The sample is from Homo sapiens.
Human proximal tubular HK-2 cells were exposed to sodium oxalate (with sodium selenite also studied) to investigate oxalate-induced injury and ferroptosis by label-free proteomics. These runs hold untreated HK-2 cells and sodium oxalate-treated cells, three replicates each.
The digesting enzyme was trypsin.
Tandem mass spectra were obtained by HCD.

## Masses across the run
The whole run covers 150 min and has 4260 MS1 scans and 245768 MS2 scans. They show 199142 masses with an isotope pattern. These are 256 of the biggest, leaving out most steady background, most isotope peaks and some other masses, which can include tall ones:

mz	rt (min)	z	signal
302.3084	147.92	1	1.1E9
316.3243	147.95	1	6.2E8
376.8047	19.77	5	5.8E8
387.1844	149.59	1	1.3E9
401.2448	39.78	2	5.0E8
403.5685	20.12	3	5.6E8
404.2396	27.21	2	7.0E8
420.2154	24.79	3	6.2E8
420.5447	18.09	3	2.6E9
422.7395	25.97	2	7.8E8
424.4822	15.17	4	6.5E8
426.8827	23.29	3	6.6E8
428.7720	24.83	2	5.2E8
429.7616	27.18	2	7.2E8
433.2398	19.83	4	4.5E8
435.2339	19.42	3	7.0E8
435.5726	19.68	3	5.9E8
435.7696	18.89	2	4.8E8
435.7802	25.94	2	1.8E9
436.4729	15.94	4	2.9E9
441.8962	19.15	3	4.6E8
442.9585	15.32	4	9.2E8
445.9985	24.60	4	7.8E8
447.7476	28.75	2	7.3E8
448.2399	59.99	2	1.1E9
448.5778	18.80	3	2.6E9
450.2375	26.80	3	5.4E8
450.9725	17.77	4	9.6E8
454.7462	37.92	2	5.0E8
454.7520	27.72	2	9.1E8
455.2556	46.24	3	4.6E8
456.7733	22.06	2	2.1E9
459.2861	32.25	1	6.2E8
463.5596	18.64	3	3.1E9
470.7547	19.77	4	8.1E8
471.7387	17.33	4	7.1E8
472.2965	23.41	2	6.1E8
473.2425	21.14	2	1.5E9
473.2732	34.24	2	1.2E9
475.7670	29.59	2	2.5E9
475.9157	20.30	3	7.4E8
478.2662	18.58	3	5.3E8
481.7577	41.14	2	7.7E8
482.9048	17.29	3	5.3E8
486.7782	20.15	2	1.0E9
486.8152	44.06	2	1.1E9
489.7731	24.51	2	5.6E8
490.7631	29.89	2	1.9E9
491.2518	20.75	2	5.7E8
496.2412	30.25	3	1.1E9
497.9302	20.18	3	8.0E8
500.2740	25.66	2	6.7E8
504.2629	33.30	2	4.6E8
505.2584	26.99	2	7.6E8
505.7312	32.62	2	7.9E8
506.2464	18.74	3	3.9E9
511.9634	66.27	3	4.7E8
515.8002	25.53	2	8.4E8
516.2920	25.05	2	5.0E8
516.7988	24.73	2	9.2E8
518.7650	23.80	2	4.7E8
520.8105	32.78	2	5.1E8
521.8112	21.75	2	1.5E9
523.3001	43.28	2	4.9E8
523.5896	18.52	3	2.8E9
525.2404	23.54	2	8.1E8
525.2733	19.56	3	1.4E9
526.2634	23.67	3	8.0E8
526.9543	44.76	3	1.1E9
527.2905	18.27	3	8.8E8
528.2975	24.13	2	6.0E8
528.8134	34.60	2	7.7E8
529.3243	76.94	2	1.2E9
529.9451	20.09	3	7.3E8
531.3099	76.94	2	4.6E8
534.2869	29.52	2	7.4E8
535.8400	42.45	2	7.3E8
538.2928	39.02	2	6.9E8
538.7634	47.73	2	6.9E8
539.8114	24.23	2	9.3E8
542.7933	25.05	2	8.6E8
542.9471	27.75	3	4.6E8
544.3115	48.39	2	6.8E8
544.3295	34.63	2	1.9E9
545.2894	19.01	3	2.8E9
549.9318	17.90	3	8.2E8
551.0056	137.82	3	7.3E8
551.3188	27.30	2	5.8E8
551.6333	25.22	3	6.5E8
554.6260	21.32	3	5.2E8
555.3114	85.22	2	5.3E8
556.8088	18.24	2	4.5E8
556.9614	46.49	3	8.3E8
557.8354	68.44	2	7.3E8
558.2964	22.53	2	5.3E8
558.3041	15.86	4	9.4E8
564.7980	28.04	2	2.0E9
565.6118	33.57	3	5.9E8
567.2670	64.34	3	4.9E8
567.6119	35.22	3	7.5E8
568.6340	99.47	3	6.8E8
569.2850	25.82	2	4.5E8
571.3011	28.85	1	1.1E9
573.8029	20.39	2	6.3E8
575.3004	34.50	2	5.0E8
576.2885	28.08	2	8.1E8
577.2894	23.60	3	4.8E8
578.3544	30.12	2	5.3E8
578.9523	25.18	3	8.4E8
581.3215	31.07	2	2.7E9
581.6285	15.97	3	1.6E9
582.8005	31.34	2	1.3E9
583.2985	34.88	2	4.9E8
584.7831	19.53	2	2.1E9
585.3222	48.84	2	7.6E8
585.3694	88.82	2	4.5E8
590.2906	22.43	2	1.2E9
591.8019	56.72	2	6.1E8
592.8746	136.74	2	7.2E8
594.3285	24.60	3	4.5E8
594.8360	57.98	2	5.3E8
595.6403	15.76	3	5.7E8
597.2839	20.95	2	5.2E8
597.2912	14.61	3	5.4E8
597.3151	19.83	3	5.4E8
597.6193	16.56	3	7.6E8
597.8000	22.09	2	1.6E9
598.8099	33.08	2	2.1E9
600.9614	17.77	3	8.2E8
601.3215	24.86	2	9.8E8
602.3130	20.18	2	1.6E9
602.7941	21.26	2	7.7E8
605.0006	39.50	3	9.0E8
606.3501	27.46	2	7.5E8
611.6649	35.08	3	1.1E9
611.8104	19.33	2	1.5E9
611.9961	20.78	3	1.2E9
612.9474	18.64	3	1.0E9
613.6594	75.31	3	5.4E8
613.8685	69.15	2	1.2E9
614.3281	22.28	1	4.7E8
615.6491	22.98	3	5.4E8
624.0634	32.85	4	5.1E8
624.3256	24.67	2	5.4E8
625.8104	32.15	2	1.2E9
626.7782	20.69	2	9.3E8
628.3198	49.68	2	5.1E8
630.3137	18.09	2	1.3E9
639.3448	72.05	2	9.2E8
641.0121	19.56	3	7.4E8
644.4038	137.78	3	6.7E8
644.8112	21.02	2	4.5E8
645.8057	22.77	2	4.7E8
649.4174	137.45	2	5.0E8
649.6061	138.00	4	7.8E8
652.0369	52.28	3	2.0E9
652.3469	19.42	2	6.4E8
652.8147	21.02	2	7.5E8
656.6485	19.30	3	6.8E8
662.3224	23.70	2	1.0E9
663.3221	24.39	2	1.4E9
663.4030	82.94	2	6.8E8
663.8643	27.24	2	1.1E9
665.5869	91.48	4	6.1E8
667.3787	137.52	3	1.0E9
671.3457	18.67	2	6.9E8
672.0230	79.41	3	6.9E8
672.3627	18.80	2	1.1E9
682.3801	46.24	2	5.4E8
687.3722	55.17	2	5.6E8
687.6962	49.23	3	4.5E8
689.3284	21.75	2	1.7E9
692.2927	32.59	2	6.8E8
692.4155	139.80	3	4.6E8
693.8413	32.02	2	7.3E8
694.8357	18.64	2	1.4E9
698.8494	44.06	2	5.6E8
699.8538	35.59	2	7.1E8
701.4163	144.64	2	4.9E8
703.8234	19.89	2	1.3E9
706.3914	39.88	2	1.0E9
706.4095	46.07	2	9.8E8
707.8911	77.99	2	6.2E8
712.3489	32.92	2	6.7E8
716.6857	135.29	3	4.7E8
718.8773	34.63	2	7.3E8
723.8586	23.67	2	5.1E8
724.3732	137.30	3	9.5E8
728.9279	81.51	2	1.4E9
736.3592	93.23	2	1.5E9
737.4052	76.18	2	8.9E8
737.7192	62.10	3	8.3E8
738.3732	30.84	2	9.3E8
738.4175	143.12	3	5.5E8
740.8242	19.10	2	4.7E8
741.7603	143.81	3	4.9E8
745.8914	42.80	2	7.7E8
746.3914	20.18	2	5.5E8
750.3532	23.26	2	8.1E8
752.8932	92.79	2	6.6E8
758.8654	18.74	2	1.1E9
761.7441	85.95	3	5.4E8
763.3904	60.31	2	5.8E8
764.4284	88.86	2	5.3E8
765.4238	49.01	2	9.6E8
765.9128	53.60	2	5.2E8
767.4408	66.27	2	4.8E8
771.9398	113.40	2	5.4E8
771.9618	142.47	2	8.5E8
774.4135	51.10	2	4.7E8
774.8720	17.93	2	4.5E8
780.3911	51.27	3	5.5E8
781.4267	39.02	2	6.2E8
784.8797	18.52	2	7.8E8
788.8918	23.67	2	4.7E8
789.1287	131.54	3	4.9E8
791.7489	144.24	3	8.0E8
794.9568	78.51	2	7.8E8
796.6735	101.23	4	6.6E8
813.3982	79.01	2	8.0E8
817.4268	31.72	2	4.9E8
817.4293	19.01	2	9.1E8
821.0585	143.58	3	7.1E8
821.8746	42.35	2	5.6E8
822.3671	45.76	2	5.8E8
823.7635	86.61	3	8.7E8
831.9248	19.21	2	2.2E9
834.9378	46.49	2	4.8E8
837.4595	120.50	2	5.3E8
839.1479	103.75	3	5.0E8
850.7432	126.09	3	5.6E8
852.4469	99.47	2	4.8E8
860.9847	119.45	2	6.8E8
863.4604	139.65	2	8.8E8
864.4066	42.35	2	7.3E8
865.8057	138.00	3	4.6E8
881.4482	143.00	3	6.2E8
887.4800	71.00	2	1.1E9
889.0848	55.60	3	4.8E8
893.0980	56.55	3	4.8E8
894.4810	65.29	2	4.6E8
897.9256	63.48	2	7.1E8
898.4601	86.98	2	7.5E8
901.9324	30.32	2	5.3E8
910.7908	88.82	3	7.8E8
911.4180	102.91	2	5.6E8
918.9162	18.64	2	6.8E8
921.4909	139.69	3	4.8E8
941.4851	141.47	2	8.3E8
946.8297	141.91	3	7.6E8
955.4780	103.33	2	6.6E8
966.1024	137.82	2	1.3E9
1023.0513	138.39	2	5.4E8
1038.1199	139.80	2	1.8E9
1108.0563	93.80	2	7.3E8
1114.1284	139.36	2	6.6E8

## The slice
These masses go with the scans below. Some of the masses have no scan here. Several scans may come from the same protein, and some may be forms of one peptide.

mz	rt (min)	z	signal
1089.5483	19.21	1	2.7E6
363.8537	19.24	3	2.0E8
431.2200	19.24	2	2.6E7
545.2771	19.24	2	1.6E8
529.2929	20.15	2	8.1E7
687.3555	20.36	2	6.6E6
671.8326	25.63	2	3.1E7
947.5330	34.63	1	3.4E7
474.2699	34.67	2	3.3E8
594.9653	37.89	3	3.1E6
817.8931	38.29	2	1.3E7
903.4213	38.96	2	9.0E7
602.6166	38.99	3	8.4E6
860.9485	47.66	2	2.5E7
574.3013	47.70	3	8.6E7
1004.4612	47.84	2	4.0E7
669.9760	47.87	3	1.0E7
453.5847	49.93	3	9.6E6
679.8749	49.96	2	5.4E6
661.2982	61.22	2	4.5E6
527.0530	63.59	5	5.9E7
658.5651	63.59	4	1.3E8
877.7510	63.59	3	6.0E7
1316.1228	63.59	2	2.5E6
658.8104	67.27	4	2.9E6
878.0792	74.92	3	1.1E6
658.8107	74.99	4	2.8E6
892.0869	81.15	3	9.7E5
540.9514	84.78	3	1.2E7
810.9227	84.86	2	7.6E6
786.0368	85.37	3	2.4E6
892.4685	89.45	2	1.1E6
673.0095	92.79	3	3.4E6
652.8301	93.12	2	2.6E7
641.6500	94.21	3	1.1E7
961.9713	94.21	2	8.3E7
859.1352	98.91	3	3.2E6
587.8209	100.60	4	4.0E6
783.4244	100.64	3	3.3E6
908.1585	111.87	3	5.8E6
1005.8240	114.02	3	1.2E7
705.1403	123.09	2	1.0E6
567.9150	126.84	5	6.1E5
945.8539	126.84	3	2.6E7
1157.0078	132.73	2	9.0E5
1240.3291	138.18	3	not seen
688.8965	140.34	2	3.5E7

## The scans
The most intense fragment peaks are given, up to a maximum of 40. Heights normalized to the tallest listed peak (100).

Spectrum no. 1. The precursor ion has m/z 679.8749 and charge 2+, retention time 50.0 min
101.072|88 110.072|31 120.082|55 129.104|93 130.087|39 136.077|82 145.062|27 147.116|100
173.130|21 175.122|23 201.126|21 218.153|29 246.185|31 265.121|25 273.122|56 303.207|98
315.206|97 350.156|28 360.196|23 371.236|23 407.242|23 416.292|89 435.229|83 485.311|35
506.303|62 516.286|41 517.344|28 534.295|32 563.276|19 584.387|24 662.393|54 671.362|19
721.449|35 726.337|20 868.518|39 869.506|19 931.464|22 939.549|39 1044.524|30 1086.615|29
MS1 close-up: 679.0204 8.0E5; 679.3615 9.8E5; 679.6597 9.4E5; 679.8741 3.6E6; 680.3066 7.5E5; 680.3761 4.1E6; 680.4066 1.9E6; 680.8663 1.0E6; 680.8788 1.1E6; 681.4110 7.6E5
Sequence: SGQFAFHVGLPAK
P(correct): 99%
Source protein: Glutaminase kidney isoform, mitochondrial (GLS, O94925) (or a close relative)
Peak labels:
mz,ion
101.072,immonium Q
110.072,immonium H
120.082,immonium F
129.104,y1-H2O
130.087,y1-NH3
145.062,b2
147.116,y1
201.126,y2-NH3
218.153,y2
273.122,b3
315.206,y3
407.242,internal-HVGL
485.311,y5
584.387,y6
671.362,prec-NH3^2
721.449,y7
868.518,y8
931.464,b9
939.549,y9
1044.524,b10
1086.615,y10

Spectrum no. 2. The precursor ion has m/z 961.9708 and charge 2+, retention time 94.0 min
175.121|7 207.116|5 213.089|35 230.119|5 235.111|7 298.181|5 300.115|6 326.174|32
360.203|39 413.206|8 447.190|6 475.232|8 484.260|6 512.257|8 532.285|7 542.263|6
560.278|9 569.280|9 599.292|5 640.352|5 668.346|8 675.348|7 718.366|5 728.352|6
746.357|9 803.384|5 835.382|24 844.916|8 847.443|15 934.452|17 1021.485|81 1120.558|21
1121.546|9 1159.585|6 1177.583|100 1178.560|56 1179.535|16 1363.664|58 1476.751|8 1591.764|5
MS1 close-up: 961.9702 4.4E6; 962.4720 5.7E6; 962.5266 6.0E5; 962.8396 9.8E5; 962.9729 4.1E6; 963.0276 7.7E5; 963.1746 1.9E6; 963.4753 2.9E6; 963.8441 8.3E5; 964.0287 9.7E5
Sequence: FSPDLWGVSVC(cam)TVDGQR
P(correct): 99%
Source protein: Glutaminase kidney isoform, mitochondrial (GLS, O94925)
Peak labels:
mz,ion
175.121,y1
207.116,a2
213.089,internal-PD
235.111,b2
326.174,internal-PDL
360.203,y3
413.206,internal-SPDL
447.190,b4
475.232,y4
512.257,internal-PDLW
532.285,a5
542.263,b5-H2O
560.278,b5
569.280,internal-PDLWG
668.346,internal-PDLWGV
675.348,y6
718.366,a6
728.352,b6-H2O
746.357,b6
803.384,b7
835.382,y7
844.916,y15^2
934.452,y8
1021.485,y9
1120.558,y10
1159.585,y11-H2O
1177.583,y11
1363.664,y12
1476.751,y13
1591.764,y14

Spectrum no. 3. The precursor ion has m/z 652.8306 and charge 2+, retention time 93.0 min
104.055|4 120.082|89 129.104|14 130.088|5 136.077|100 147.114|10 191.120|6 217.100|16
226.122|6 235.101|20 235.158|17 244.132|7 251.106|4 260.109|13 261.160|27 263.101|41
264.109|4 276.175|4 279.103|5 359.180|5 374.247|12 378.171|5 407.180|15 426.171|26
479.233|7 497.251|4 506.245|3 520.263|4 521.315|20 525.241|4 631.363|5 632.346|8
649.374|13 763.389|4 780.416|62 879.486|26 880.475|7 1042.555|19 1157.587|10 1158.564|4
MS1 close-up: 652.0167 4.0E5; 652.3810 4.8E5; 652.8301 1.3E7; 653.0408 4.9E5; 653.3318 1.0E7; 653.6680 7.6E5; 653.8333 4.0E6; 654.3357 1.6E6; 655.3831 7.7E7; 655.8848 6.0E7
Sequence: FDYVMQFLNK
P(correct): 99%
Source protein: Glutaminase kidney isoform, mitochondrial (GLS, O94925)
Peak labels:
mz,ion
104.055,immonium M
120.082,immonium F
129.104,y1-H2O
130.088,y1-NH3
136.077,immonium Y
147.114,y1
244.132,y2-NH3
251.106,internal-DY-CO
260.109,internal-MQ
261.160,y2
279.103,internal-DY
359.180,internal-VMQ
374.247,y3
378.171,internal-DYV
407.180,internal-MQF
426.171,b3
520.263,internal-MQFL
521.315,y4
525.241,b4
632.346,y5-NH3
649.374,y5
763.389,y6-NH3
780.416,y6
879.486,y7
1042.555,y8
1157.587,y9

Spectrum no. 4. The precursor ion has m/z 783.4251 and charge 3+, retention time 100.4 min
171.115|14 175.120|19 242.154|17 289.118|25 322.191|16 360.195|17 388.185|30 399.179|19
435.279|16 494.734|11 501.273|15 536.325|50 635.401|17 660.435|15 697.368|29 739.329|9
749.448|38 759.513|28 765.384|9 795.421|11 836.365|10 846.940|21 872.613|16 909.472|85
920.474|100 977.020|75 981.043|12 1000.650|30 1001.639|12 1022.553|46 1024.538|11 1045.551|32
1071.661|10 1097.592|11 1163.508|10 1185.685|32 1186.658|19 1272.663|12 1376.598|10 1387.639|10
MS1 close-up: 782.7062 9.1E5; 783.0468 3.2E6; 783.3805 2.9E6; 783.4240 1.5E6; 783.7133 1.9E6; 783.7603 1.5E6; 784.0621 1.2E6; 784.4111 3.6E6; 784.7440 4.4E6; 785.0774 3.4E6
Sequence: EDDKPHNPMVNAGAIVVTSLIK
P(correct): 85%
Source protein: Glutaminase kidney isoform, mitochondrial (GLS, O94925)
Peak labels:
mz,ion
660.435,y6
759.513,y7
836.365,b7
1000.650,y10
1071.661,y11
1163.508,b10
1387.639,b13-H2O

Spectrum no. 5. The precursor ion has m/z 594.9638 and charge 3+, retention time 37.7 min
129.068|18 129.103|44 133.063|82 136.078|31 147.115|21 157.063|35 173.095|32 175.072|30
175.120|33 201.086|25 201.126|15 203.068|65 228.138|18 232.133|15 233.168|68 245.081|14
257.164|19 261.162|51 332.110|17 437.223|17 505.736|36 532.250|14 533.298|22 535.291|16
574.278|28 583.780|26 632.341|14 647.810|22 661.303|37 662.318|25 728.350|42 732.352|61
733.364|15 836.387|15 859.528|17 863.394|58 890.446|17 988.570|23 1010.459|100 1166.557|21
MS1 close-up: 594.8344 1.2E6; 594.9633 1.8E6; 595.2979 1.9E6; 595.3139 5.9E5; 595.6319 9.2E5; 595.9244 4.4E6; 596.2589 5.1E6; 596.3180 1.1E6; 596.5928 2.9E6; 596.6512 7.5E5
Sequence: LFLNEDDKPHNPMVN
P(correct): 75%
Source protein: Glutaminase kidney isoform, mitochondrial (GLS, O94925), if the peptide is right
Peak labels:
mz,ion
133.063,y1
232.133,y2
233.168,a2
261.162,b2
574.278,y5
583.780,y10^2
662.318,b11^2
732.352,b6
1166.557,y10

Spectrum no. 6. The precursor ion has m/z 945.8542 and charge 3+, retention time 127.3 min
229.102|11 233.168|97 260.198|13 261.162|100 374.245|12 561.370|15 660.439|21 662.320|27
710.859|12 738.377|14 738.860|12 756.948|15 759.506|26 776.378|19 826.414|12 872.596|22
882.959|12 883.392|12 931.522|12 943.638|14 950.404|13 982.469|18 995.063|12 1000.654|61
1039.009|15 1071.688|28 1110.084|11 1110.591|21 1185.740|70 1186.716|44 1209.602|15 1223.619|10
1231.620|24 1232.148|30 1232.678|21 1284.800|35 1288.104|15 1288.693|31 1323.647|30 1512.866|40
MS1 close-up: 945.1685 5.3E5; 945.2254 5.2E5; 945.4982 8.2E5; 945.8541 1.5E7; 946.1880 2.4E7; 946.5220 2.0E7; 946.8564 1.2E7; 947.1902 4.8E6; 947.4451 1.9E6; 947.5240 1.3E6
Against scan 4, the neutral mass is about 487.29 Da heavier. The peaks in common include scan 4's y6, y7 and y10. Shifted by that mass: scan 4's b7 to 1323.647 (b11 here).
Sequence: LFLNEDDKPHNPMVNAGAIVVTSLIK
P(correct): 99%
Source protein: Glutaminase kidney isoform, mitochondrial (GLS, O94925)
Peak labels:
mz,ion
229.102,internal-PM
233.168,a2
260.198,y2
261.162,b2
374.245,b3
561.370,y5
660.439,y6
662.320,b11^2
710.859,b12^2
756.948,y15^2
759.506,y7
776.378,b13^2
872.596,y8
943.638,y9
982.469,b18^2
995.063,y19^2
1000.654,y10
1039.009,b19^2
1071.688,y11
1110.084,y21^2
1110.591,y21^2 isotope
1185.740,y12
1209.602,b10
1223.619,b23-NH3^2
1231.620,y23^2
1232.148,b23^2
1284.800,y13
1288.693,b24^2
1323.647,b11
1512.866,y15

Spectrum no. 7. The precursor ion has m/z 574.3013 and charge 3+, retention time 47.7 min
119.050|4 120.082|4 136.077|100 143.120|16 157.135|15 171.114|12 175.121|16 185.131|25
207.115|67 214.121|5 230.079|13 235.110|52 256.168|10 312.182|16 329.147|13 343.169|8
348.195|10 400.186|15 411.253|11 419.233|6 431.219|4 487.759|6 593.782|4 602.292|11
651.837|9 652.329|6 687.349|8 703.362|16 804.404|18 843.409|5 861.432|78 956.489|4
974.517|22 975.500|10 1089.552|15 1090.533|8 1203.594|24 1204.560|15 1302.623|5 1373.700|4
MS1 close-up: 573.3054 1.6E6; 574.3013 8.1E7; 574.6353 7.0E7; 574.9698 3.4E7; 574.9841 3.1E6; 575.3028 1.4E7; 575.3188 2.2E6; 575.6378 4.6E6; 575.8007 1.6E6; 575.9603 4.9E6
Sequence: YAIAVNDLGTEYVHR
P(correct): 99%
Source protein: Glutaminase kidney isoform, mitochondrial (GLS, O94925)
Peak labels:
mz,ion
136.077,immonium Y
143.120,internal-AV-CO
157.135,internal-AI-CO
171.114,internal-AV
175.121,y1
185.131,internal-AI
207.115,a2
214.121,internal-VN
230.079,internal-ND
235.110,b2
256.168,internal-AIA
312.182,y2
329.147,internal-VND
348.195,b3
400.186,internal-AVND
411.253,y3
419.233,b4
431.219,y7^2
487.759,y8^2
593.782,y10-NH3^2
602.292,y10^2
651.837,y11^2
687.349,y12^2
703.362,y5
804.404,y6
843.409,y7-H2O
861.432,y7
956.489,y8-H2O
974.517,y8
1089.552,y9
1203.594,y10
1373.700,y12

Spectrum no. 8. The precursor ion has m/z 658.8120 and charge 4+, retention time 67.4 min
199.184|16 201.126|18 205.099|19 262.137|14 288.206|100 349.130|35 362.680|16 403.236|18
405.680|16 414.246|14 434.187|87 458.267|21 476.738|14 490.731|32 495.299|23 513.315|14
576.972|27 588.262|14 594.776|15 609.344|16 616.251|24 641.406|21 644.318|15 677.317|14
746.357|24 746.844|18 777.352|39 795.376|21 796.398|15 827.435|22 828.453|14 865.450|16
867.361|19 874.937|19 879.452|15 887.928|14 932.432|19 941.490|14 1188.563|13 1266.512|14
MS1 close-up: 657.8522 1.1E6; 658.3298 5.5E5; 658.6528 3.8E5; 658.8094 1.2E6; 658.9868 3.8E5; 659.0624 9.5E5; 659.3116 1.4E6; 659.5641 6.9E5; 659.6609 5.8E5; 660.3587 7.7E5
Sequence: GIHFC(cam)HDLVSLC(cam)NFHNYDN(deam)LR
P(correct): 90%
Source protein: Glutaminase kidney isoform, mitochondrial (GLS, O94925)
Peak labels:
mz,ion
288.206,y2
403.236,y3
434.187,b7^2
490.731,b8^2
588.262,y9-H2O^2
777.352,b13^2
795.376,y6
867.361,b7
932.432,y7

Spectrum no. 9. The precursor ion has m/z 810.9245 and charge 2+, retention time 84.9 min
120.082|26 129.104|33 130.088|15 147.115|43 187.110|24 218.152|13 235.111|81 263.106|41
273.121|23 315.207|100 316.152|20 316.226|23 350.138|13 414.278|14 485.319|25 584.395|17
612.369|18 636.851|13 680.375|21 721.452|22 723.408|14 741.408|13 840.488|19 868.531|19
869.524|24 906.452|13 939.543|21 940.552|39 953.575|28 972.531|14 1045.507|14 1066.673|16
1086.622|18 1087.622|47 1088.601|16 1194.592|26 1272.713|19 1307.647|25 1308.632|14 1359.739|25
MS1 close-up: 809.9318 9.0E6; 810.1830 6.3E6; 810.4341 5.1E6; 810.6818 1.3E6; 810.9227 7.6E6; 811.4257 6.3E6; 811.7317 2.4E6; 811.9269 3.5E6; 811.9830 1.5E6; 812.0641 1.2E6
Compared with scan 1, the neutral mass is about 262.10 Da heavier. Recurring here: that scan's y1, y2, y3, y9 and y10.
Sequence: DFSGQFAFHVGLPAK
P(correct): 99%
Source protein: Glutaminase kidney isoform, mitochondrial (GLS, O94925) (or a close relative)
Peak labels:
mz,ion
120.082,immonium F
129.104,y1-H2O
130.088,y1-NH3
147.115,y1
218.152,y2
235.111,a2
263.106,b2
273.121,internal-SGQ
315.207,y3
350.138,b3
939.543,y9
1086.622,y10

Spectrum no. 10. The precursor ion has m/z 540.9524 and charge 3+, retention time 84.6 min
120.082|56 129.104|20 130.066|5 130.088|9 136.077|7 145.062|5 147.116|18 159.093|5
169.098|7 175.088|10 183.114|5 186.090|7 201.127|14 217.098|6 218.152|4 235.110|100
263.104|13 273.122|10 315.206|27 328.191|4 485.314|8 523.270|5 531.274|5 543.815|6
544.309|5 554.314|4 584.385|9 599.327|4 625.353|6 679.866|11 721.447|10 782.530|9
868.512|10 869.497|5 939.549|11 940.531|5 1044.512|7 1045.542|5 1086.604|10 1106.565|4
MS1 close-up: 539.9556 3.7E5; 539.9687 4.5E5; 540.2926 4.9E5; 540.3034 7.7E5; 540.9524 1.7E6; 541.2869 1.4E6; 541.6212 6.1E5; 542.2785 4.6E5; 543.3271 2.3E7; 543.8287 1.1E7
The same neutral mass as scan 9, in a different charge state and at about the same time. Shared peaks include that scan's b2, y1, y2, y3, y9 and y10.
Sequence: DFSGQFAFHVGLPAK
P(correct): 99%
Source protein: Glutaminase kidney isoform, mitochondrial (GLS, O94925) (or a close relative)
Peak labels:
mz,ion
120.082,immonium F
129.104,y1-H2O
130.088,y1-NH3
145.062,internal-SG
147.116,y1
169.098,internal-PA
186.090,internal-GQ
201.127,y2-NH3
218.152,y2
235.110,a2
263.104,b2
273.122,internal-SGQ
315.206,y3
485.314,y5
543.815,y10^2
584.385,y6
599.327,y11-NH3^2
679.866,y13^2
721.447,y7
868.512,y8
939.549,y9
1086.604,y10

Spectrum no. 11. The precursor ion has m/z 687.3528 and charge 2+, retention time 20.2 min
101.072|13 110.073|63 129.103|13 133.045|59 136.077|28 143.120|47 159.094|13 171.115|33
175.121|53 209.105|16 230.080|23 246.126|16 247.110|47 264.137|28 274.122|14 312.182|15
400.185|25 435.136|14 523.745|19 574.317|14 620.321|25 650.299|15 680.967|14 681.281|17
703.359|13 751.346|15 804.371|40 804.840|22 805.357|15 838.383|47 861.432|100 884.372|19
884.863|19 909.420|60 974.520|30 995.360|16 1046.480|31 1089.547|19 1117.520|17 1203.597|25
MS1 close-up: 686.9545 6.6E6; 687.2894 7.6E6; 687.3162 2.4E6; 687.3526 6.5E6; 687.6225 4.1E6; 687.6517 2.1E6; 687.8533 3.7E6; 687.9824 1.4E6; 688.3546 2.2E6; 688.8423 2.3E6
Against scan 7, the neutral mass is about 347.19 Da lighter. Shared peaks include that scan's y1, y2, y5, y7, y8, y9 and y10.
Sequence: AVNDLGTEYVHR
P(correct): 99%
Source protein: Glutaminase kidney isoform, mitochondrial (GLS, O94925)
Peak labels:
mz,ion
110.073,immonium H
136.077,immonium Y
143.120,a2
171.115,b2
175.121,y1
230.080,internal-ND
312.182,y2
400.185,b4
574.317,y4
703.359,y5
861.432,y7
974.520,y8
1089.547,y9
1203.597,y10

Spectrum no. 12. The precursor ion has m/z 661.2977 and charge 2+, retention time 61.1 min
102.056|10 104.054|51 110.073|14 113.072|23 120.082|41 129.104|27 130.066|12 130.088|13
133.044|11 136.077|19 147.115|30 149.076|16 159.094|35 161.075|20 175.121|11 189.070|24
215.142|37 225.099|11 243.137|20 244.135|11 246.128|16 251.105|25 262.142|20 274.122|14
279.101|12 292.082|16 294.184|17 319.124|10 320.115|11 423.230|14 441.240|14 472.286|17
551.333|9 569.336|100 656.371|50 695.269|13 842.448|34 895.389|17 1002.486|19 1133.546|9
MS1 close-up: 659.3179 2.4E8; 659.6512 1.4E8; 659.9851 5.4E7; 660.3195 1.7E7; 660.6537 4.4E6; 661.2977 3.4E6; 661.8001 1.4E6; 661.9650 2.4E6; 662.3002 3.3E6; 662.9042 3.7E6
Sequence: GMMC(cam)WSPPLDK
P(correct): 99%
Source protein: Glutaminase kidney isoform, mitochondrial (GLS, O94925)
Peak labels:
mz,ion
104.054,immonium M
129.104,y1-H2O
130.088,y1-NH3
133.044,immonium C(cam)
147.115,y1
159.094,immonium W
161.075,a2
189.070,b2
244.135,y2-H2O
246.128,internal-WS-CO
262.142,y2
274.122,internal-WS
292.082,internal-MC(cam)
320.115,b3
423.230,internal-PPLD
472.286,y4
551.333,y5-H2O
569.336,y5
656.371,y6
842.448,y7
1002.486,y8
1133.546,y9

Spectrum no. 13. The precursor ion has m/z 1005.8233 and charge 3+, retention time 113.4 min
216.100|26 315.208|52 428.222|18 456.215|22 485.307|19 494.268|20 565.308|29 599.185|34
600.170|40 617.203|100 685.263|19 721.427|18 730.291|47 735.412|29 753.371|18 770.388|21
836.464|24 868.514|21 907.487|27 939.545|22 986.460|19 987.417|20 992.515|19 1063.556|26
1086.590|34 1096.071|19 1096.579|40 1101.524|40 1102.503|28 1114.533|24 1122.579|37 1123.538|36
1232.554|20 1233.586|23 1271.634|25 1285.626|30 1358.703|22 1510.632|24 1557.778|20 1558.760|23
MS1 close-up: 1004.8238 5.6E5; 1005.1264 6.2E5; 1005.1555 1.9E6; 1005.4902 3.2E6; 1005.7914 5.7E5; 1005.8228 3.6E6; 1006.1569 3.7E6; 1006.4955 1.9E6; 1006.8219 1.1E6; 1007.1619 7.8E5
Against scan 10, this peptide measures about 1394.61 Da heavier. The peaks in common include scan 10's y3, y5, y8, y9 and y10.
Sequence: NTLSLMHSC(cam)GMYDFSGQFAFHVGLPAK
P(correct): 90%
Source protein: Glutaminase kidney isoform, mitochondrial (GLS, O94925) (or a close relative)
Peak labels:
mz,ion
216.100,b2
315.208,y3
485.307,y5
721.427,y7
868.514,y8
939.545,y9
986.460,y18^2
1086.590,y10
1358.703,y13
1510.632,b13

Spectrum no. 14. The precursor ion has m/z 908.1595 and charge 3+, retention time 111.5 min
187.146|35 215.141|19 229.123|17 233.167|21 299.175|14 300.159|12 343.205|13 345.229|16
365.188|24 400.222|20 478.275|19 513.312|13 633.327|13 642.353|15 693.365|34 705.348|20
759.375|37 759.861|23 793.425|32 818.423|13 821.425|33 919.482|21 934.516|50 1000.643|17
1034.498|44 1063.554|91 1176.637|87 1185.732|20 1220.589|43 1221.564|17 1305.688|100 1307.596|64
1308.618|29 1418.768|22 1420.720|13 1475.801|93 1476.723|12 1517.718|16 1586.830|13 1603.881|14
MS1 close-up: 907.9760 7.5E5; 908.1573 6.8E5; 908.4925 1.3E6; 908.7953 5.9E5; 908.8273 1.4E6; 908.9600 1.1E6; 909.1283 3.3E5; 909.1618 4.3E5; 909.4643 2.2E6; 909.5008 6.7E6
Sequence: no reliable match

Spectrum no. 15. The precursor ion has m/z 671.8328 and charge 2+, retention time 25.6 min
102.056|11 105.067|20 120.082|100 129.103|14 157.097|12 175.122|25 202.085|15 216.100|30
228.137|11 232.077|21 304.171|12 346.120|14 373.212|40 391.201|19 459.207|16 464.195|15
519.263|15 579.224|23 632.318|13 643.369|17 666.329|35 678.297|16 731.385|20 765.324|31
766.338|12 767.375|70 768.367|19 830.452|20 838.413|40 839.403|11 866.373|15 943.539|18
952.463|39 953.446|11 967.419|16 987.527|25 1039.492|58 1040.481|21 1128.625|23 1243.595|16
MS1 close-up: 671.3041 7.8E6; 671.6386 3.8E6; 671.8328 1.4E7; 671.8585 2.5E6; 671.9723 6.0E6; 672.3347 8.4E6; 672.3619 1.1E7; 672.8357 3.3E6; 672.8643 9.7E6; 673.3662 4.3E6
Sequence: VGFSNATFQSER
P(correct): 99%
Source protein: Glutaminase kidney isoform, mitochondrial (GLS, O94925)
Peak labels:
mz,ion
102.056,immonium E
120.082,immonium F
129.103,a2
157.097,b2
175.122,y1
202.085,internal-SN
216.100,internal-QS
304.171,b3
391.201,b4
519.263,y4
666.329,y5
767.375,y6
838.413,y7
952.463,b9
1039.492,b10
1243.595,y11

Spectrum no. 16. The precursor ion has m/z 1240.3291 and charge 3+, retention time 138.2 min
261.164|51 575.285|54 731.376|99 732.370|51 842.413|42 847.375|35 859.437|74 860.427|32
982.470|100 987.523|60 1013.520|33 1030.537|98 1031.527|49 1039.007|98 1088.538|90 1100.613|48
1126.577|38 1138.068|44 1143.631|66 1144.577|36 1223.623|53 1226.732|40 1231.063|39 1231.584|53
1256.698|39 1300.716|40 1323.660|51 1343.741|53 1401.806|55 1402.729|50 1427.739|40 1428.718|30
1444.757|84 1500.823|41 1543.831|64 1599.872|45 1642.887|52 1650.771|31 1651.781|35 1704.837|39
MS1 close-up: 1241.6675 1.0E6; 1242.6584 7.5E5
Sequence: LFLNEDDKPHNPMVNAGAIVVTSLIK(carb)QGVNNAEK
P(correct): 40%
Source protein: Glutaminase kidney isoform, mitochondrial (GLS, O94925), if the peptide is right
Peak labels:
mz,ion
261.164,b2
575.285,y5
731.376,y7
732.370,b6
842.413,y8-NH3
847.375,b7
859.437,y8
982.470,b18^2
1013.520,y9-NH3
1030.537,y9
1039.007,b19^2
1088.538,b20^2
1126.577,y10-NH3
1138.068,b21^2
1143.631,y10
1223.623,b23-NH3^2
1256.698,y11
1343.741,y12
1427.739,y13-NH3
1444.757,y13
1543.831,y14
1642.887,y15
1650.771,b14
1651.781,b14 isotope

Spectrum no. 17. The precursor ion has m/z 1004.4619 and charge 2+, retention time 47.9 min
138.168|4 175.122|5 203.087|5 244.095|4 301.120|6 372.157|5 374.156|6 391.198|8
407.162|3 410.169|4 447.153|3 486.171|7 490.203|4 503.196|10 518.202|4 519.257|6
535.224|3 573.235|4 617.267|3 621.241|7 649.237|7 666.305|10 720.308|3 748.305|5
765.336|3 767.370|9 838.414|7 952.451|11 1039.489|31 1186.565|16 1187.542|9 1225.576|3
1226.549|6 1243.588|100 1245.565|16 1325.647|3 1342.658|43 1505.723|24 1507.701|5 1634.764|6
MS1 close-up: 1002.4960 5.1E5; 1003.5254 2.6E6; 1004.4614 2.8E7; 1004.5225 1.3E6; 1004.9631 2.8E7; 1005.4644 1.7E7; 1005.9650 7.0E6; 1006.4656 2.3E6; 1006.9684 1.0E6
Relative to scan 15, the neutral mass is about 665.26 Da heavier. The peaks in common include scan 15's y1, y4, y6, y7 and y11.
Sequence: MAGNEYVGFSNATFQSER
P(correct): 99%
Source protein: Glutaminase kidney isoform, mitochondrial (GLS, O94925)
Peak labels:
mz,ion
175.122,y1
203.087,b2
244.095,internal-NE
301.120,internal-GNE
372.157,internal-AGNE
374.156,b4
391.198,y3
407.162,internal-NEY
486.171,b5-NH3
503.196,b5
519.257,y4
649.237,b6-NH3
748.305,b7-NH3
765.336,b7
767.370,y6
838.414,y7
952.451,y8
1039.489,y9
1186.565,y10
1225.576,y11-H2O
1226.549,y11-NH3
1243.588,y11
1325.647,y12-NH3
1342.658,y12
1505.723,y13
1634.764,y14

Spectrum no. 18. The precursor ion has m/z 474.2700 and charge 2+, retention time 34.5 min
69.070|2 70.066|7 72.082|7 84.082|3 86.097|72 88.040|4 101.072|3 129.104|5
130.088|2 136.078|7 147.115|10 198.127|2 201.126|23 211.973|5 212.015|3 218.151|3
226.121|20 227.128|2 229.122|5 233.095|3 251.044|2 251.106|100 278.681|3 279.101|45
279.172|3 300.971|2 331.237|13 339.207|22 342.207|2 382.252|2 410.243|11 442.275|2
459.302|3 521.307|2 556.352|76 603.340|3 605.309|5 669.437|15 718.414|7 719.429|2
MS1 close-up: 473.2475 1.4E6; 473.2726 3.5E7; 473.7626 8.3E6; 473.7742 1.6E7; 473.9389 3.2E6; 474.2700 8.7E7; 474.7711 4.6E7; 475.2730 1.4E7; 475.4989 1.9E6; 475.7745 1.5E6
Sequence: DYIPQLAK
P(correct): 99%
Source protein: Glutaminase kidney isoform, mitochondrial (GLS, O94925)
Peak labels:
mz,ion
70.066,immonium P
84.082,immonium K-NH3
86.097,immonium L/I
88.040,a1
101.072,immonium Q
129.104,y1-H2O
130.088,y1-NH3
136.078,immonium Y
147.115,y1
198.127,internal-PQ-CO
201.126,y2-NH3
218.151,y2
226.121,internal-PQ
251.106,a2
278.681,y5^2
279.101,b2
331.237,y3
339.207,internal-IPQ
410.243,internal-PQLA
442.275,y4-NH3
459.302,y4
556.352,y5
669.437,y6

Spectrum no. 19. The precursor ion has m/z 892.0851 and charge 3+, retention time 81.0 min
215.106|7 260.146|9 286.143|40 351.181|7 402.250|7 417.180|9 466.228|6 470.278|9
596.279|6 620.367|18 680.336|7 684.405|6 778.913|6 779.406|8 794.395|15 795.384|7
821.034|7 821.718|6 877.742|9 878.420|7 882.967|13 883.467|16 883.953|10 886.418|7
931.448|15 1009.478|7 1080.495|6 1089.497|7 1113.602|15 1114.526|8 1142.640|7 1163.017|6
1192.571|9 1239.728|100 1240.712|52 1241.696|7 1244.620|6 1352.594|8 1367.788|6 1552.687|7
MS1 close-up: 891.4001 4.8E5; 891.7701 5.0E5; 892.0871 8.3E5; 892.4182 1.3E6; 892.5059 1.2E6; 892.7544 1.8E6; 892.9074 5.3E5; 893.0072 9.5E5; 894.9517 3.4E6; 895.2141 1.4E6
Sequence: (carb)-GIHFC(cam)HDLVSLC(cam)NFHNYDNLR
P(correct): 35%
Source protein: Glutaminase kidney isoform, mitochondrial (GLS, O94925), if the peptide is right
Peak labels:
mz,ion
351.181,b3
402.250,y3
466.228,y7^2
596.279,b10-H2O^2
794.395,y6
931.448,y7
1192.571,y9
1352.594,y10

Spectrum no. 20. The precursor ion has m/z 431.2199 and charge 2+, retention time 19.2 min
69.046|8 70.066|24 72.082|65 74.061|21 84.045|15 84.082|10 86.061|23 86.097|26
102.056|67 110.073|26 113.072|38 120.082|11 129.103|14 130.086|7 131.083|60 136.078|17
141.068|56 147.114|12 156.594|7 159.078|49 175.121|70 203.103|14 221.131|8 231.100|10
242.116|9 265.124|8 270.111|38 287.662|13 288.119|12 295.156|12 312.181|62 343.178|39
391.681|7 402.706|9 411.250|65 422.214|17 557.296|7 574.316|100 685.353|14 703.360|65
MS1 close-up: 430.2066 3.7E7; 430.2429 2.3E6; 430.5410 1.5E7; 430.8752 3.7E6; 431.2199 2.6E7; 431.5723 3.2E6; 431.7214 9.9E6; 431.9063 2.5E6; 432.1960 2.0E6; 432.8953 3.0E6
Relative to scan 11, the neutral mass is about 512.27 Da lighter. Recurring here: that scan's y1, y2, y4 and y5.
Sequence: GTEYVHR
P(correct): 99%
Source protein: Glutaminase kidney isoform, mitochondrial (GLS, O94925)
Peak labels:
mz,ion
72.082,immonium V
74.061,immonium T
84.045,immonium E-H2O
102.056,immonium E
110.073,immonium H
131.083,a2
136.078,immonium Y
141.068,b2-H2O
159.078,b2
175.121,y1
203.103,internal-TE-CO
231.100,internal-TE
270.111,b3-H2O
287.662,y4^2
288.119,b3
295.156,y2-NH3
312.181,y2
343.178,y5-H2O^2
402.706,y6^2
411.250,y3
422.214,prec-H2O^2
574.316,y4
685.353,y5-H2O
703.360,y5

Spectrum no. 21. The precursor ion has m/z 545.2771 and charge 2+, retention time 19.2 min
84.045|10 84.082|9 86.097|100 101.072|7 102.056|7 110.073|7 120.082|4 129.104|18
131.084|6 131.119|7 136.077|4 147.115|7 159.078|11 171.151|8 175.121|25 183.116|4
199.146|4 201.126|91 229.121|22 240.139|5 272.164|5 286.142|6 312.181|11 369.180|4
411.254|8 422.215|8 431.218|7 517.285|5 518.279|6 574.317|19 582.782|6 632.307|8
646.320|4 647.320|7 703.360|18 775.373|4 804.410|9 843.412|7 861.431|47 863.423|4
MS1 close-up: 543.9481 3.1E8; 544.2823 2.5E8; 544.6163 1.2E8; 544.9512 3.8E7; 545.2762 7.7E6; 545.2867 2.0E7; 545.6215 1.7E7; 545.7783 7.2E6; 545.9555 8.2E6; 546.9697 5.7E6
Compared with scan 20, this peptide measures about 228.11 Da heavier. The two peak together, so the shorter may have broken off the longer in the ion source. Shared peaks include scan 20's y1, y2, y3, y4 and y5.
Sequence: DLGTEYVHR
P(correct): 99%
Source protein: Glutaminase kidney isoform, mitochondrial (GLS, O94925)
Peak labels:
mz,ion
84.045,immonium E-H2O
86.097,immonium L/I
102.056,immonium E
110.073,immonium H
131.084,internal-GT-CO
136.077,immonium Y
159.078,internal-GT
175.121,y1
201.126,a2
229.121,b2
272.164,internal-LGT
286.142,b3
312.181,y2
369.180,b4-H2O
411.254,y3
422.215,y7-H2O^2
431.218,y7^2
574.317,y4
703.360,y5
804.410,y6
843.412,y7-H2O
861.431,y7

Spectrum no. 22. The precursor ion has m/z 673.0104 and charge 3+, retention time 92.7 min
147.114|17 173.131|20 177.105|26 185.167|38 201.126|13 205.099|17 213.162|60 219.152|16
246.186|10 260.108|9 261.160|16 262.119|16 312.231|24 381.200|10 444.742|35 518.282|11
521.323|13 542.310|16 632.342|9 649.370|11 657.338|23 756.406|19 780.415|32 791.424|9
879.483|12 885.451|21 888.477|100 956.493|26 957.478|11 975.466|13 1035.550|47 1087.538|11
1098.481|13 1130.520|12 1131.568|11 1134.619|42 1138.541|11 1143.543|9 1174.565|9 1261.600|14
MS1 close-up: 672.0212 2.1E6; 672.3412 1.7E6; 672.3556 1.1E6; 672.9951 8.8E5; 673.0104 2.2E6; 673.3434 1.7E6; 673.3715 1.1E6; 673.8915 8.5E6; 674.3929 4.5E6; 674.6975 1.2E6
Relative to scan 3, the neutral mass is about 712.36 Da heavier. Recurring here: scan 3's y1, y2, y4, y5, y6 and y7. Shifted by that mass: that scan's b3 to 1138.541 (b10 here).
Sequence: GVNNAEKFDYVMQFLNK
P(correct): 90%
Source protein: Glutaminase kidney isoform, mitochondrial (GLS, O94925)
Peak labels:
mz,ion
147.114,y1
261.160,y2
521.323,y4
632.342,y5-NH3
649.370,y5
780.415,y6
879.483,y7
975.466,b9
1138.541,b10

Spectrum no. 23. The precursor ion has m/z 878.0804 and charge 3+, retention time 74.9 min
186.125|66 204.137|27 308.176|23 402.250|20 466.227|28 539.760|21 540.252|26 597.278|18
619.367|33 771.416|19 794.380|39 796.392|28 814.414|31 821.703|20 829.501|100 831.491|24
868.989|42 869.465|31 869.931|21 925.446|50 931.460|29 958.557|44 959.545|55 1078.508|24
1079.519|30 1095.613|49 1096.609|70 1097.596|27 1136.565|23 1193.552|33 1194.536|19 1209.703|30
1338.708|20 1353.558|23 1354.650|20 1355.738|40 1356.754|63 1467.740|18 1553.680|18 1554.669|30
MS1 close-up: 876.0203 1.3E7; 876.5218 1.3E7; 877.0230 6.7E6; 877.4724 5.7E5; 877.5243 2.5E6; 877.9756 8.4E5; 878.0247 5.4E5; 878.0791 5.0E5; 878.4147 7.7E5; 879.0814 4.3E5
Sequence: GIHFC(cam)HDLVSLC(cam)N(deam)FHNYDNLR
P(correct): 90%
Source protein: Glutaminase kidney isoform, mitochondrial (GLS, O94925)
Peak labels:
mz,ion
308.176,b3
402.250,y3
466.227,y7^2
539.760,y8^2
540.252,b9^2
597.278,y9^2
794.380,y6
931.460,y7
1078.508,y8
1079.519,b9
1193.552,y9
1353.558,y10
1553.680,y12
1554.669,b13

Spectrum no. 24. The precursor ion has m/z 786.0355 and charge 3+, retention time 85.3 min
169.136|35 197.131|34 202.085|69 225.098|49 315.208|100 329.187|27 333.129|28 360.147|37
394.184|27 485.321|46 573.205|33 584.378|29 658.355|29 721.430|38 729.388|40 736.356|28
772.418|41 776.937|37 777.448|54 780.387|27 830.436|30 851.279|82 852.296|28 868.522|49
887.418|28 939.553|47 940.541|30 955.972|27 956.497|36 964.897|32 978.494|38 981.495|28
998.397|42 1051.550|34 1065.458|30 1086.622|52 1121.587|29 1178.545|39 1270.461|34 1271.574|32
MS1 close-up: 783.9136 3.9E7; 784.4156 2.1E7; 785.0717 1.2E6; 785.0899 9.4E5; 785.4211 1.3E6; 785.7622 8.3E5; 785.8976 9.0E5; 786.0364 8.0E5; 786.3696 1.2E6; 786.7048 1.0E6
Against scan 13, this peptide measures about 659.36 Da lighter. The peaks in common include scan 13's y3, y7 and y9. Moved by the same mass: that scan's b13 to 851.279 (b7 here).
Sequence: HSC(cam)GMYDFSGQFAFHVGLPAK
P(correct): 90%
Source protein: Glutaminase kidney isoform, mitochondrial (GLS, O94925) (or a close relative)
Peak labels:
mz,ion
225.098,b2
315.208,y3
584.378,y6
721.430,y7
851.279,b7
939.553,y9
964.897,b17^2
1086.622,y10
1178.545,prec^2
1270.461,b11

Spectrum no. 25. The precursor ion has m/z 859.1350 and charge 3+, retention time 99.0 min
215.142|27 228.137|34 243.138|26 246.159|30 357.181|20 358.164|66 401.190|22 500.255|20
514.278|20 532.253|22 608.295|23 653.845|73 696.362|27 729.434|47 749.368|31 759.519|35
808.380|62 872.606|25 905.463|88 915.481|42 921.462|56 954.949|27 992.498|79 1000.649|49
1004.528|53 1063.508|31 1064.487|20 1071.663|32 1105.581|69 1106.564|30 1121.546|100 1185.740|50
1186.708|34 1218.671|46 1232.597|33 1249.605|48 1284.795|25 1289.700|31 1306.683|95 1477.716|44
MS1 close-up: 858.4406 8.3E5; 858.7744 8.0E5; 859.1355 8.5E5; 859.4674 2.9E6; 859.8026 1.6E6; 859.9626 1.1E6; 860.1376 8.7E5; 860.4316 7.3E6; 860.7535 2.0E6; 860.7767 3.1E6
Against scan 4, the neutral mass is about 227.13 Da heavier. Shared peaks include that scan's y7, y10 and y11. Moved by the same mass: scan 4's b7 to 1063.508 (b9 here).
Sequence: LNEDDKPHNPMVNAGAIVVTSLIK
P(correct): 90%
Source protein: Glutaminase kidney isoform, mitochondrial (GLS, O94925)
Peak labels:
mz,ion
228.137,b2
357.181,b3
358.164,b6^2
532.253,b9^2
759.519,y7
808.380,b15-NH3^2
872.606,y8
1000.649,y10
1063.508,b9
1071.663,y11
1185.740,y12
1284.795,y13

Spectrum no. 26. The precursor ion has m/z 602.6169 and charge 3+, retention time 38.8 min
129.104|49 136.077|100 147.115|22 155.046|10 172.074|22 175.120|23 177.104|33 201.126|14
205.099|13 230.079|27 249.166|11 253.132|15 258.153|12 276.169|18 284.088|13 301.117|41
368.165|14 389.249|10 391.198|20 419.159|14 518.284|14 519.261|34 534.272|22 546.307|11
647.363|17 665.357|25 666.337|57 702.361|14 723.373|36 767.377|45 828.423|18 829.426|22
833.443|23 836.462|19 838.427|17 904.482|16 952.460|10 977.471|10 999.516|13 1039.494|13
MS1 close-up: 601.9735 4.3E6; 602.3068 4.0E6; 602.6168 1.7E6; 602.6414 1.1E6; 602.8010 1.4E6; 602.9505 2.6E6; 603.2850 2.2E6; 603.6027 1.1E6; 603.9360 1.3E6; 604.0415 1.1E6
Against scan 17, this peptide measures about 202.08 Da lighter. Recurring here: scan 17's y1, y3, y4, y6, y8 and y9. Moved by the same mass: that scan's b4 to 172.074 (b2 here), b5 to 301.117 (b3 here).
Sequence: GNEYVGFSNATFQSER
P(correct): 99%
Source protein: Glutaminase kidney isoform, mitochondrial (GLS, O94925)
Peak labels:
mz,ion
136.077,immonium Y
155.046,b2-NH3
172.074,b2
175.120,y1
284.088,b3-NH3
301.117,b3
391.198,y3
519.261,y4
666.337,y5
767.377,y6
952.460,y8
1039.494,y9

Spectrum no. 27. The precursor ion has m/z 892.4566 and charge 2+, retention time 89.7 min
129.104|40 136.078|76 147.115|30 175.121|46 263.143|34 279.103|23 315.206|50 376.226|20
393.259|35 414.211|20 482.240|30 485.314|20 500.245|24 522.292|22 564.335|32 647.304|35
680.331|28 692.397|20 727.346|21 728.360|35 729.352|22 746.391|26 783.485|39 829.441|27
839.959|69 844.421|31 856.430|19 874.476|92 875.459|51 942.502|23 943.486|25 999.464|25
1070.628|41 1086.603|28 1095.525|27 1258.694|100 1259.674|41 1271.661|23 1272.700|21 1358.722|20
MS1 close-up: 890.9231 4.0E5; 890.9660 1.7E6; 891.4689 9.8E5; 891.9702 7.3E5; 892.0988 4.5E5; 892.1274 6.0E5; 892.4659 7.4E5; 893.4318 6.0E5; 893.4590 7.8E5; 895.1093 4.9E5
Compared with scan 10, this peptide measures about 163.06 Da heavier. The peaks in common include that scan's y1, y3, y5 and y10.
Sequence: YDFSGQFAFHVGLPAK
P(correct): 70%
Source protein: Glutaminase kidney isoform, mitochondrial (GLS, O94925) (or a close relative), if the peptide is right
Peak labels:
mz,ion
129.104,y1-H2O
136.078,immonium Y
147.115,y1
279.103,b2
315.206,y3
485.314,y5
1086.603,y10
1358.722,y13

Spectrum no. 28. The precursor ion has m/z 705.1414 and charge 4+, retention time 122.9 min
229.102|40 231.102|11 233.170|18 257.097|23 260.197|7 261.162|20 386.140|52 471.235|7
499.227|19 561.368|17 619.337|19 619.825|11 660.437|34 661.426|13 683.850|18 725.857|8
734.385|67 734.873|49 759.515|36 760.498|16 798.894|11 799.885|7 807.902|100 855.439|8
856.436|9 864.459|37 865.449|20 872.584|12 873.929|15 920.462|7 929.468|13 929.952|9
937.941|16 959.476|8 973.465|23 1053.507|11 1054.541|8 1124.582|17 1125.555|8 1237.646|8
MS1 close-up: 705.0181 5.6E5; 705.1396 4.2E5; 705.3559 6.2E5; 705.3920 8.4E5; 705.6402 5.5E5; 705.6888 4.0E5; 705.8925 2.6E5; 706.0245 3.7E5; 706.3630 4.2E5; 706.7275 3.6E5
Sequence: LFLNED(-h2o)DKPHNPMVNAGAIVVTSLIK
P(correct): 15%
Competing matches: LFLNEDD(-h2o)KPHNPMVNAGAIVVTSLIK (15%); LFLNE(-h2o)DDKPHNPMVNAGAIVVTSLIK (5%)
The site of the modification is ambiguous.
Source protein: Glutaminase kidney isoform, mitochondrial (GLS, O94925), if the peptide is right
Peak labels for the leading candidate:
mz,ion
233.170,a2
260.197,y2
261.162,b2
561.368,y5
660.437,y6
734.385,y21^3
759.515,y7
807.902,b14-H2O^2
872.584,y8
873.929,b15^2
937.941,b17^2
973.465,b18^2
1054.541,b9

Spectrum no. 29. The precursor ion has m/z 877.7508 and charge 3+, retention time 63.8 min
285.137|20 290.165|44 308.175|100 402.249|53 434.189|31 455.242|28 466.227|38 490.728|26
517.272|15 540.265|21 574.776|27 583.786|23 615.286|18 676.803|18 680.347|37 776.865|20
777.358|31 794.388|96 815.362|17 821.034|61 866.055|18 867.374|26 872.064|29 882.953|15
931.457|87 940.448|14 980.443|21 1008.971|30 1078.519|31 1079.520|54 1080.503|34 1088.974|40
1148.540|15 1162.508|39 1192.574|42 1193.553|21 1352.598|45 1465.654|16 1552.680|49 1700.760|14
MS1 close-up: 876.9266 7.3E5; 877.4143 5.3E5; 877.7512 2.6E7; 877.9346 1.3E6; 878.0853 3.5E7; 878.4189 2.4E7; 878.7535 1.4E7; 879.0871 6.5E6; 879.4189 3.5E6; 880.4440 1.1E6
Relative to scan 8, this peptide measures about 0.99 Da lighter. Recurring here: that scan's b7, b7^2, b8^2 and b13^2. Shifted by that mass: that scan's y3 to 402.249, y6 to 794.388, y7 to 931.457.
Sequence: GIHFC(cam)HDLVSLC(cam)NFHNYDNLR
P(correct): 99%
Source protein: Glutaminase kidney isoform, mitochondrial (GLS, O94925)
Peak labels:
mz,ion
285.137,internal-HF
290.165,b3-H2O
308.175,b3
402.249,y3
434.189,b7^2
455.242,b4
466.227,y7^2
490.728,b8^2
517.272,y4
540.265,b9^2
574.776,b10-H2O^2
583.786,b10^2
615.286,b5
676.803,y10^2
680.347,y5
776.865,y12^2
777.358,b13^2
794.388,y6
867.374,b7
872.064,prec-NH3^3
882.953,y14^2
931.457,y7
940.448,y15^2
980.443,b8
1008.971,y16^2
1078.519,y8
1079.520,b9
1088.974,y17^2
1148.540,b10-H2O
1162.508,y18^2
1192.574,y9
1352.598,y10
1465.654,y11
1552.680,y12
1700.760,b14

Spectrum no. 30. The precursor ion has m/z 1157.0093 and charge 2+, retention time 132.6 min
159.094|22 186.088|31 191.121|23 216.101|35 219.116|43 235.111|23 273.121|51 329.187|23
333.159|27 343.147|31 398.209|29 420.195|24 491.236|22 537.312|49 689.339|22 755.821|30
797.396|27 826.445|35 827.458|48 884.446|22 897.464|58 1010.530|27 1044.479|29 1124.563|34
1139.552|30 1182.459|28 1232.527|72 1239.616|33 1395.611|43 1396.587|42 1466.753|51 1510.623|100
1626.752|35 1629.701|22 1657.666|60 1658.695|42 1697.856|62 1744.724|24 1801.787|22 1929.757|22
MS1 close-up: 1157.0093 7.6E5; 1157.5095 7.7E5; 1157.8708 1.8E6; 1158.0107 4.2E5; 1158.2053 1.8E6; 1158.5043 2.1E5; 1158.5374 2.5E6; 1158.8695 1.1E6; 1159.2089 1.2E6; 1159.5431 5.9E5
Sequence: NTLSLMHSC(cam)GMYDFSGQFAF
P(correct): 99%
Source protein: Glutaminase kidney isoform, mitochondrial (GLS, O94925) (or a close relative)
Peak labels:
mz,ion
216.101,b2
219.116,y2-H2O
273.121,internal-SGQ
329.187,b3
333.159,internal-GQF
398.209,b4-H2O
420.195,internal-FSGQ
755.821,b13^2
797.396,b7
884.446,b8
1044.479,b9
1232.527,b11
1395.611,b12
1510.623,b13
1629.701,a14
1657.666,b14
1744.724,b15
1801.787,b16
1929.757,b17

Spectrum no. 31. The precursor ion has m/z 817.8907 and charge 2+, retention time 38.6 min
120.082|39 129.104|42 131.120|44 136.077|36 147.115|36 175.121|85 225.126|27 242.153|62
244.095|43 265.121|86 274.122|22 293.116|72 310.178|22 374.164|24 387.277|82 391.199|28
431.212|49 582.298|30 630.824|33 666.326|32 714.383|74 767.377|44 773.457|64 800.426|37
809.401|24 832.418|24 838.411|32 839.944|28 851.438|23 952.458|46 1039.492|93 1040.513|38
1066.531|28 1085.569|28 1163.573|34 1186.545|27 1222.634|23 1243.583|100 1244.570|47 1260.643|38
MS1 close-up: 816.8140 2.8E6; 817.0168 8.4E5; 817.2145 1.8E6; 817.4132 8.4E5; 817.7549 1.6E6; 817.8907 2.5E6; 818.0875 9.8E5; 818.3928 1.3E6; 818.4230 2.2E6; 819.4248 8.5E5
Against scan 26, the neutral mass is about 171.06 Da lighter. The peaks in common include that scan's y1, y3, y5, y6, y8 and y9.
Sequence: EYVGFSNATFQSER
P(correct): 99%
Source protein: Glutaminase kidney isoform, mitochondrial (GLS, O94925)
Peak labels:
mz,ion
120.082,immonium F
136.077,immonium Y
175.121,y1
265.121,a2
293.116,b2
391.199,y3
666.326,y5
767.377,y6
838.411,y7
952.458,y8
1039.492,y9
1243.583,y11
1244.570,b11

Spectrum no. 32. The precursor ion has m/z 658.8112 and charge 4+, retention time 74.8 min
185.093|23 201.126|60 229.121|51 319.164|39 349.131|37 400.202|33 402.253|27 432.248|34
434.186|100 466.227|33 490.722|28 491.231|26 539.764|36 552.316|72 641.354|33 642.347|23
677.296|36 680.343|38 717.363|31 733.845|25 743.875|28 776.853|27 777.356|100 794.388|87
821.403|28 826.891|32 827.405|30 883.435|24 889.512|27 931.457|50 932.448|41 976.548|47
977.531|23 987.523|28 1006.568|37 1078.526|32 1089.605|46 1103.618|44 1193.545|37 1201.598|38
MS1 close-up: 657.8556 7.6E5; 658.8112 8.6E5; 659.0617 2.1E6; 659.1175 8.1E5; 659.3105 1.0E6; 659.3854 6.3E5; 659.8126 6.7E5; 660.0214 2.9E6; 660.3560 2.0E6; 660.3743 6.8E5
The same neutral mass as scan 23, in a different charge state and at about the same time. The peaks in common include scan 23's y3, y6, y7, y7^2, y8, y8^2 and y9.
Sequence: GIHFC(cam)HDLVSLC(cam)N(deam)FHNYDNLR
P(correct): 99%
Source protein: Glutaminase kidney isoform, mitochondrial (GLS, O94925)
Peak labels:
mz,ion
402.253,y3
434.186,b7^2
466.227,y7^2
490.722,b8^2
539.764,y8^2
677.296,y10^2
680.343,y5
733.845,y11^2
777.356,y12^2
794.388,y6
826.891,y13^2
883.435,y14^2
931.457,y7
932.448,y15-NH3^2
1078.526,y8
1193.545,y9

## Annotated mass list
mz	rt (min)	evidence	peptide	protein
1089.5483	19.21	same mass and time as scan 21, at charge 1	DLGTEYVHR	GLS
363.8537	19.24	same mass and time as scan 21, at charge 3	DLGTEYVHR	GLS
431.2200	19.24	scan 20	GTEYVHR	GLS
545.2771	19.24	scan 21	DLGTEYVHR	GLS
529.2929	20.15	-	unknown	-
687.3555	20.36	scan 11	AVNDLGTEYVHR	GLS
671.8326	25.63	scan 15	VGFSNATFQSER	GLS
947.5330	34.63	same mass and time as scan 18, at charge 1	DYIPQLAK	GLS
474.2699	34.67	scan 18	DYIPQLAK	GLS
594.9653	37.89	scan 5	LFLNEDDKPHNPMVN (uncertain)	GLS, if the peptide is right
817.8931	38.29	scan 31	EYVGFSNATFQSER	GLS
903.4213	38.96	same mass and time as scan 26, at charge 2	GNEYVGFSNATFQSER	GLS
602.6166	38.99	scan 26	GNEYVGFSNATFQSER	GLS
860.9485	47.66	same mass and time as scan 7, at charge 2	YAIAVNDLGTEYVHR	GLS
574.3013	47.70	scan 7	YAIAVNDLGTEYVHR	GLS
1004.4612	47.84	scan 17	MAGNEYVGFSNATFQSER	GLS
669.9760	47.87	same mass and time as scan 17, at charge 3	MAGNEYVGFSNATFQSER	GLS
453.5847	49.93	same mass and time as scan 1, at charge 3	SGQFAFHVGLPAK	GLS (or a close relative)
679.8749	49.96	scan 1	SGQFAFHVGLPAK	GLS (or a close relative)
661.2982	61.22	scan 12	GMMC(cam)WSPPLDK	GLS
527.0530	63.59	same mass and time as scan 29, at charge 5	GIHFC(cam)HDLVSLC(cam)NFHNYDNLR	GLS
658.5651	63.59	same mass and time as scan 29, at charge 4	GIHFC(cam)HDLVSLC(cam)NFHNYDNLR	GLS
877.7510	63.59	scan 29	GIHFC(cam)HDLVSLC(cam)NFHNYDNLR	GLS
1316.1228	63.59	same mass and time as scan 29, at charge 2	GIHFC(cam)HDLVSLC(cam)NFHNYDNLR	GLS
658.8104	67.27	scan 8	GIHFC(cam)HDLVSLC(cam)NFHNYDN(deam)LR	GLS
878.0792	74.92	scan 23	GIHFC(cam)HDLVSLC(cam)N(deam)FHNYDNLR	GLS
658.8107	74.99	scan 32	GIHFC(cam)HDLVSLC(cam)N(deam)FHNYDNLR	GLS
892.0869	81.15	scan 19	(carb)-GIHFC(cam)HDLVSLC(cam)NFHNYDNLR (only a guess)	GLS, if the peptide is right
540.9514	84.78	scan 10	DFSGQFAFHVGLPAK	GLS (or a close relative)
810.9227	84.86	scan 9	DFSGQFAFHVGLPAK	GLS (or a close relative)
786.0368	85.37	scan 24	HSC(cam)GMYDFSGQFAFHVGLPAK	GLS (or a close relative)
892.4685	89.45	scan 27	YDFSGQFAFHVGLPAK (uncertain)	GLS (or a close relative), if the peptide is right
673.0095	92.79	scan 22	GVNNAEKFDYVMQFLNK	GLS
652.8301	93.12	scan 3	FDYVMQFLNK	GLS
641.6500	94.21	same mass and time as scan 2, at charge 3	FSPDLWGVSVC(cam)TVDGQR	GLS
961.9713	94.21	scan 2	FSPDLWGVSVC(cam)TVDGQR	GLS
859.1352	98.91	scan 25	LNEDDKPHNPMVNAGAIVVTSLIK	GLS
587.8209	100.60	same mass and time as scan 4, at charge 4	EDDKPHNPMVNAGAIVVTSLIK	GLS
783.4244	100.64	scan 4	EDDKPHNPMVNAGAIVVTSLIK	GLS
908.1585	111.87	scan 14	unknown	-
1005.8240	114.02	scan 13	NTLSLMHSC(cam)GMYDFSGQFAFHVGLPAK	GLS (or a close relative)
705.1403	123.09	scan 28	LFLNED(-h2o)DKPHNPMVNAGAIVVTSLIK (only a guess)	GLS, if the peptide is right
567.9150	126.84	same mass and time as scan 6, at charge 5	LFLNEDDKPHNPMVNAGAIVVTSLIK	GLS
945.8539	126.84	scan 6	LFLNEDDKPHNPMVNAGAIVVTSLIK	GLS
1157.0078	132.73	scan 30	NTLSLMHSC(cam)GMYDFSGQFAF	GLS (or a close relative)
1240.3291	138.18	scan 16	LFLNEDDKPHNPMVNAGAIVVTSLIK(carb)QGVNNAEK (only a guess)	GLS, if the peptide is right
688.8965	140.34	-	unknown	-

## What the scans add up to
- Scans 1, 2, 3, 4, 6, 7, 8, 9, 10, 11, 12, 13, 15, 17, 18, 20, 21, 22, 23, 24, 25, 26, 29, 30, 31 and 32: 22 peptides of Glutaminase kidney isoform, mitochondrial (GLS, O94925). These scans cover residues 248-272, 293-307, 321-346, 348-382, 455-481, 497-507 and 514-534 of its 669 residues. 5 of the peptides could also come from a close relative. Scans 5, 16, 19, 27 and 28 may belong here too.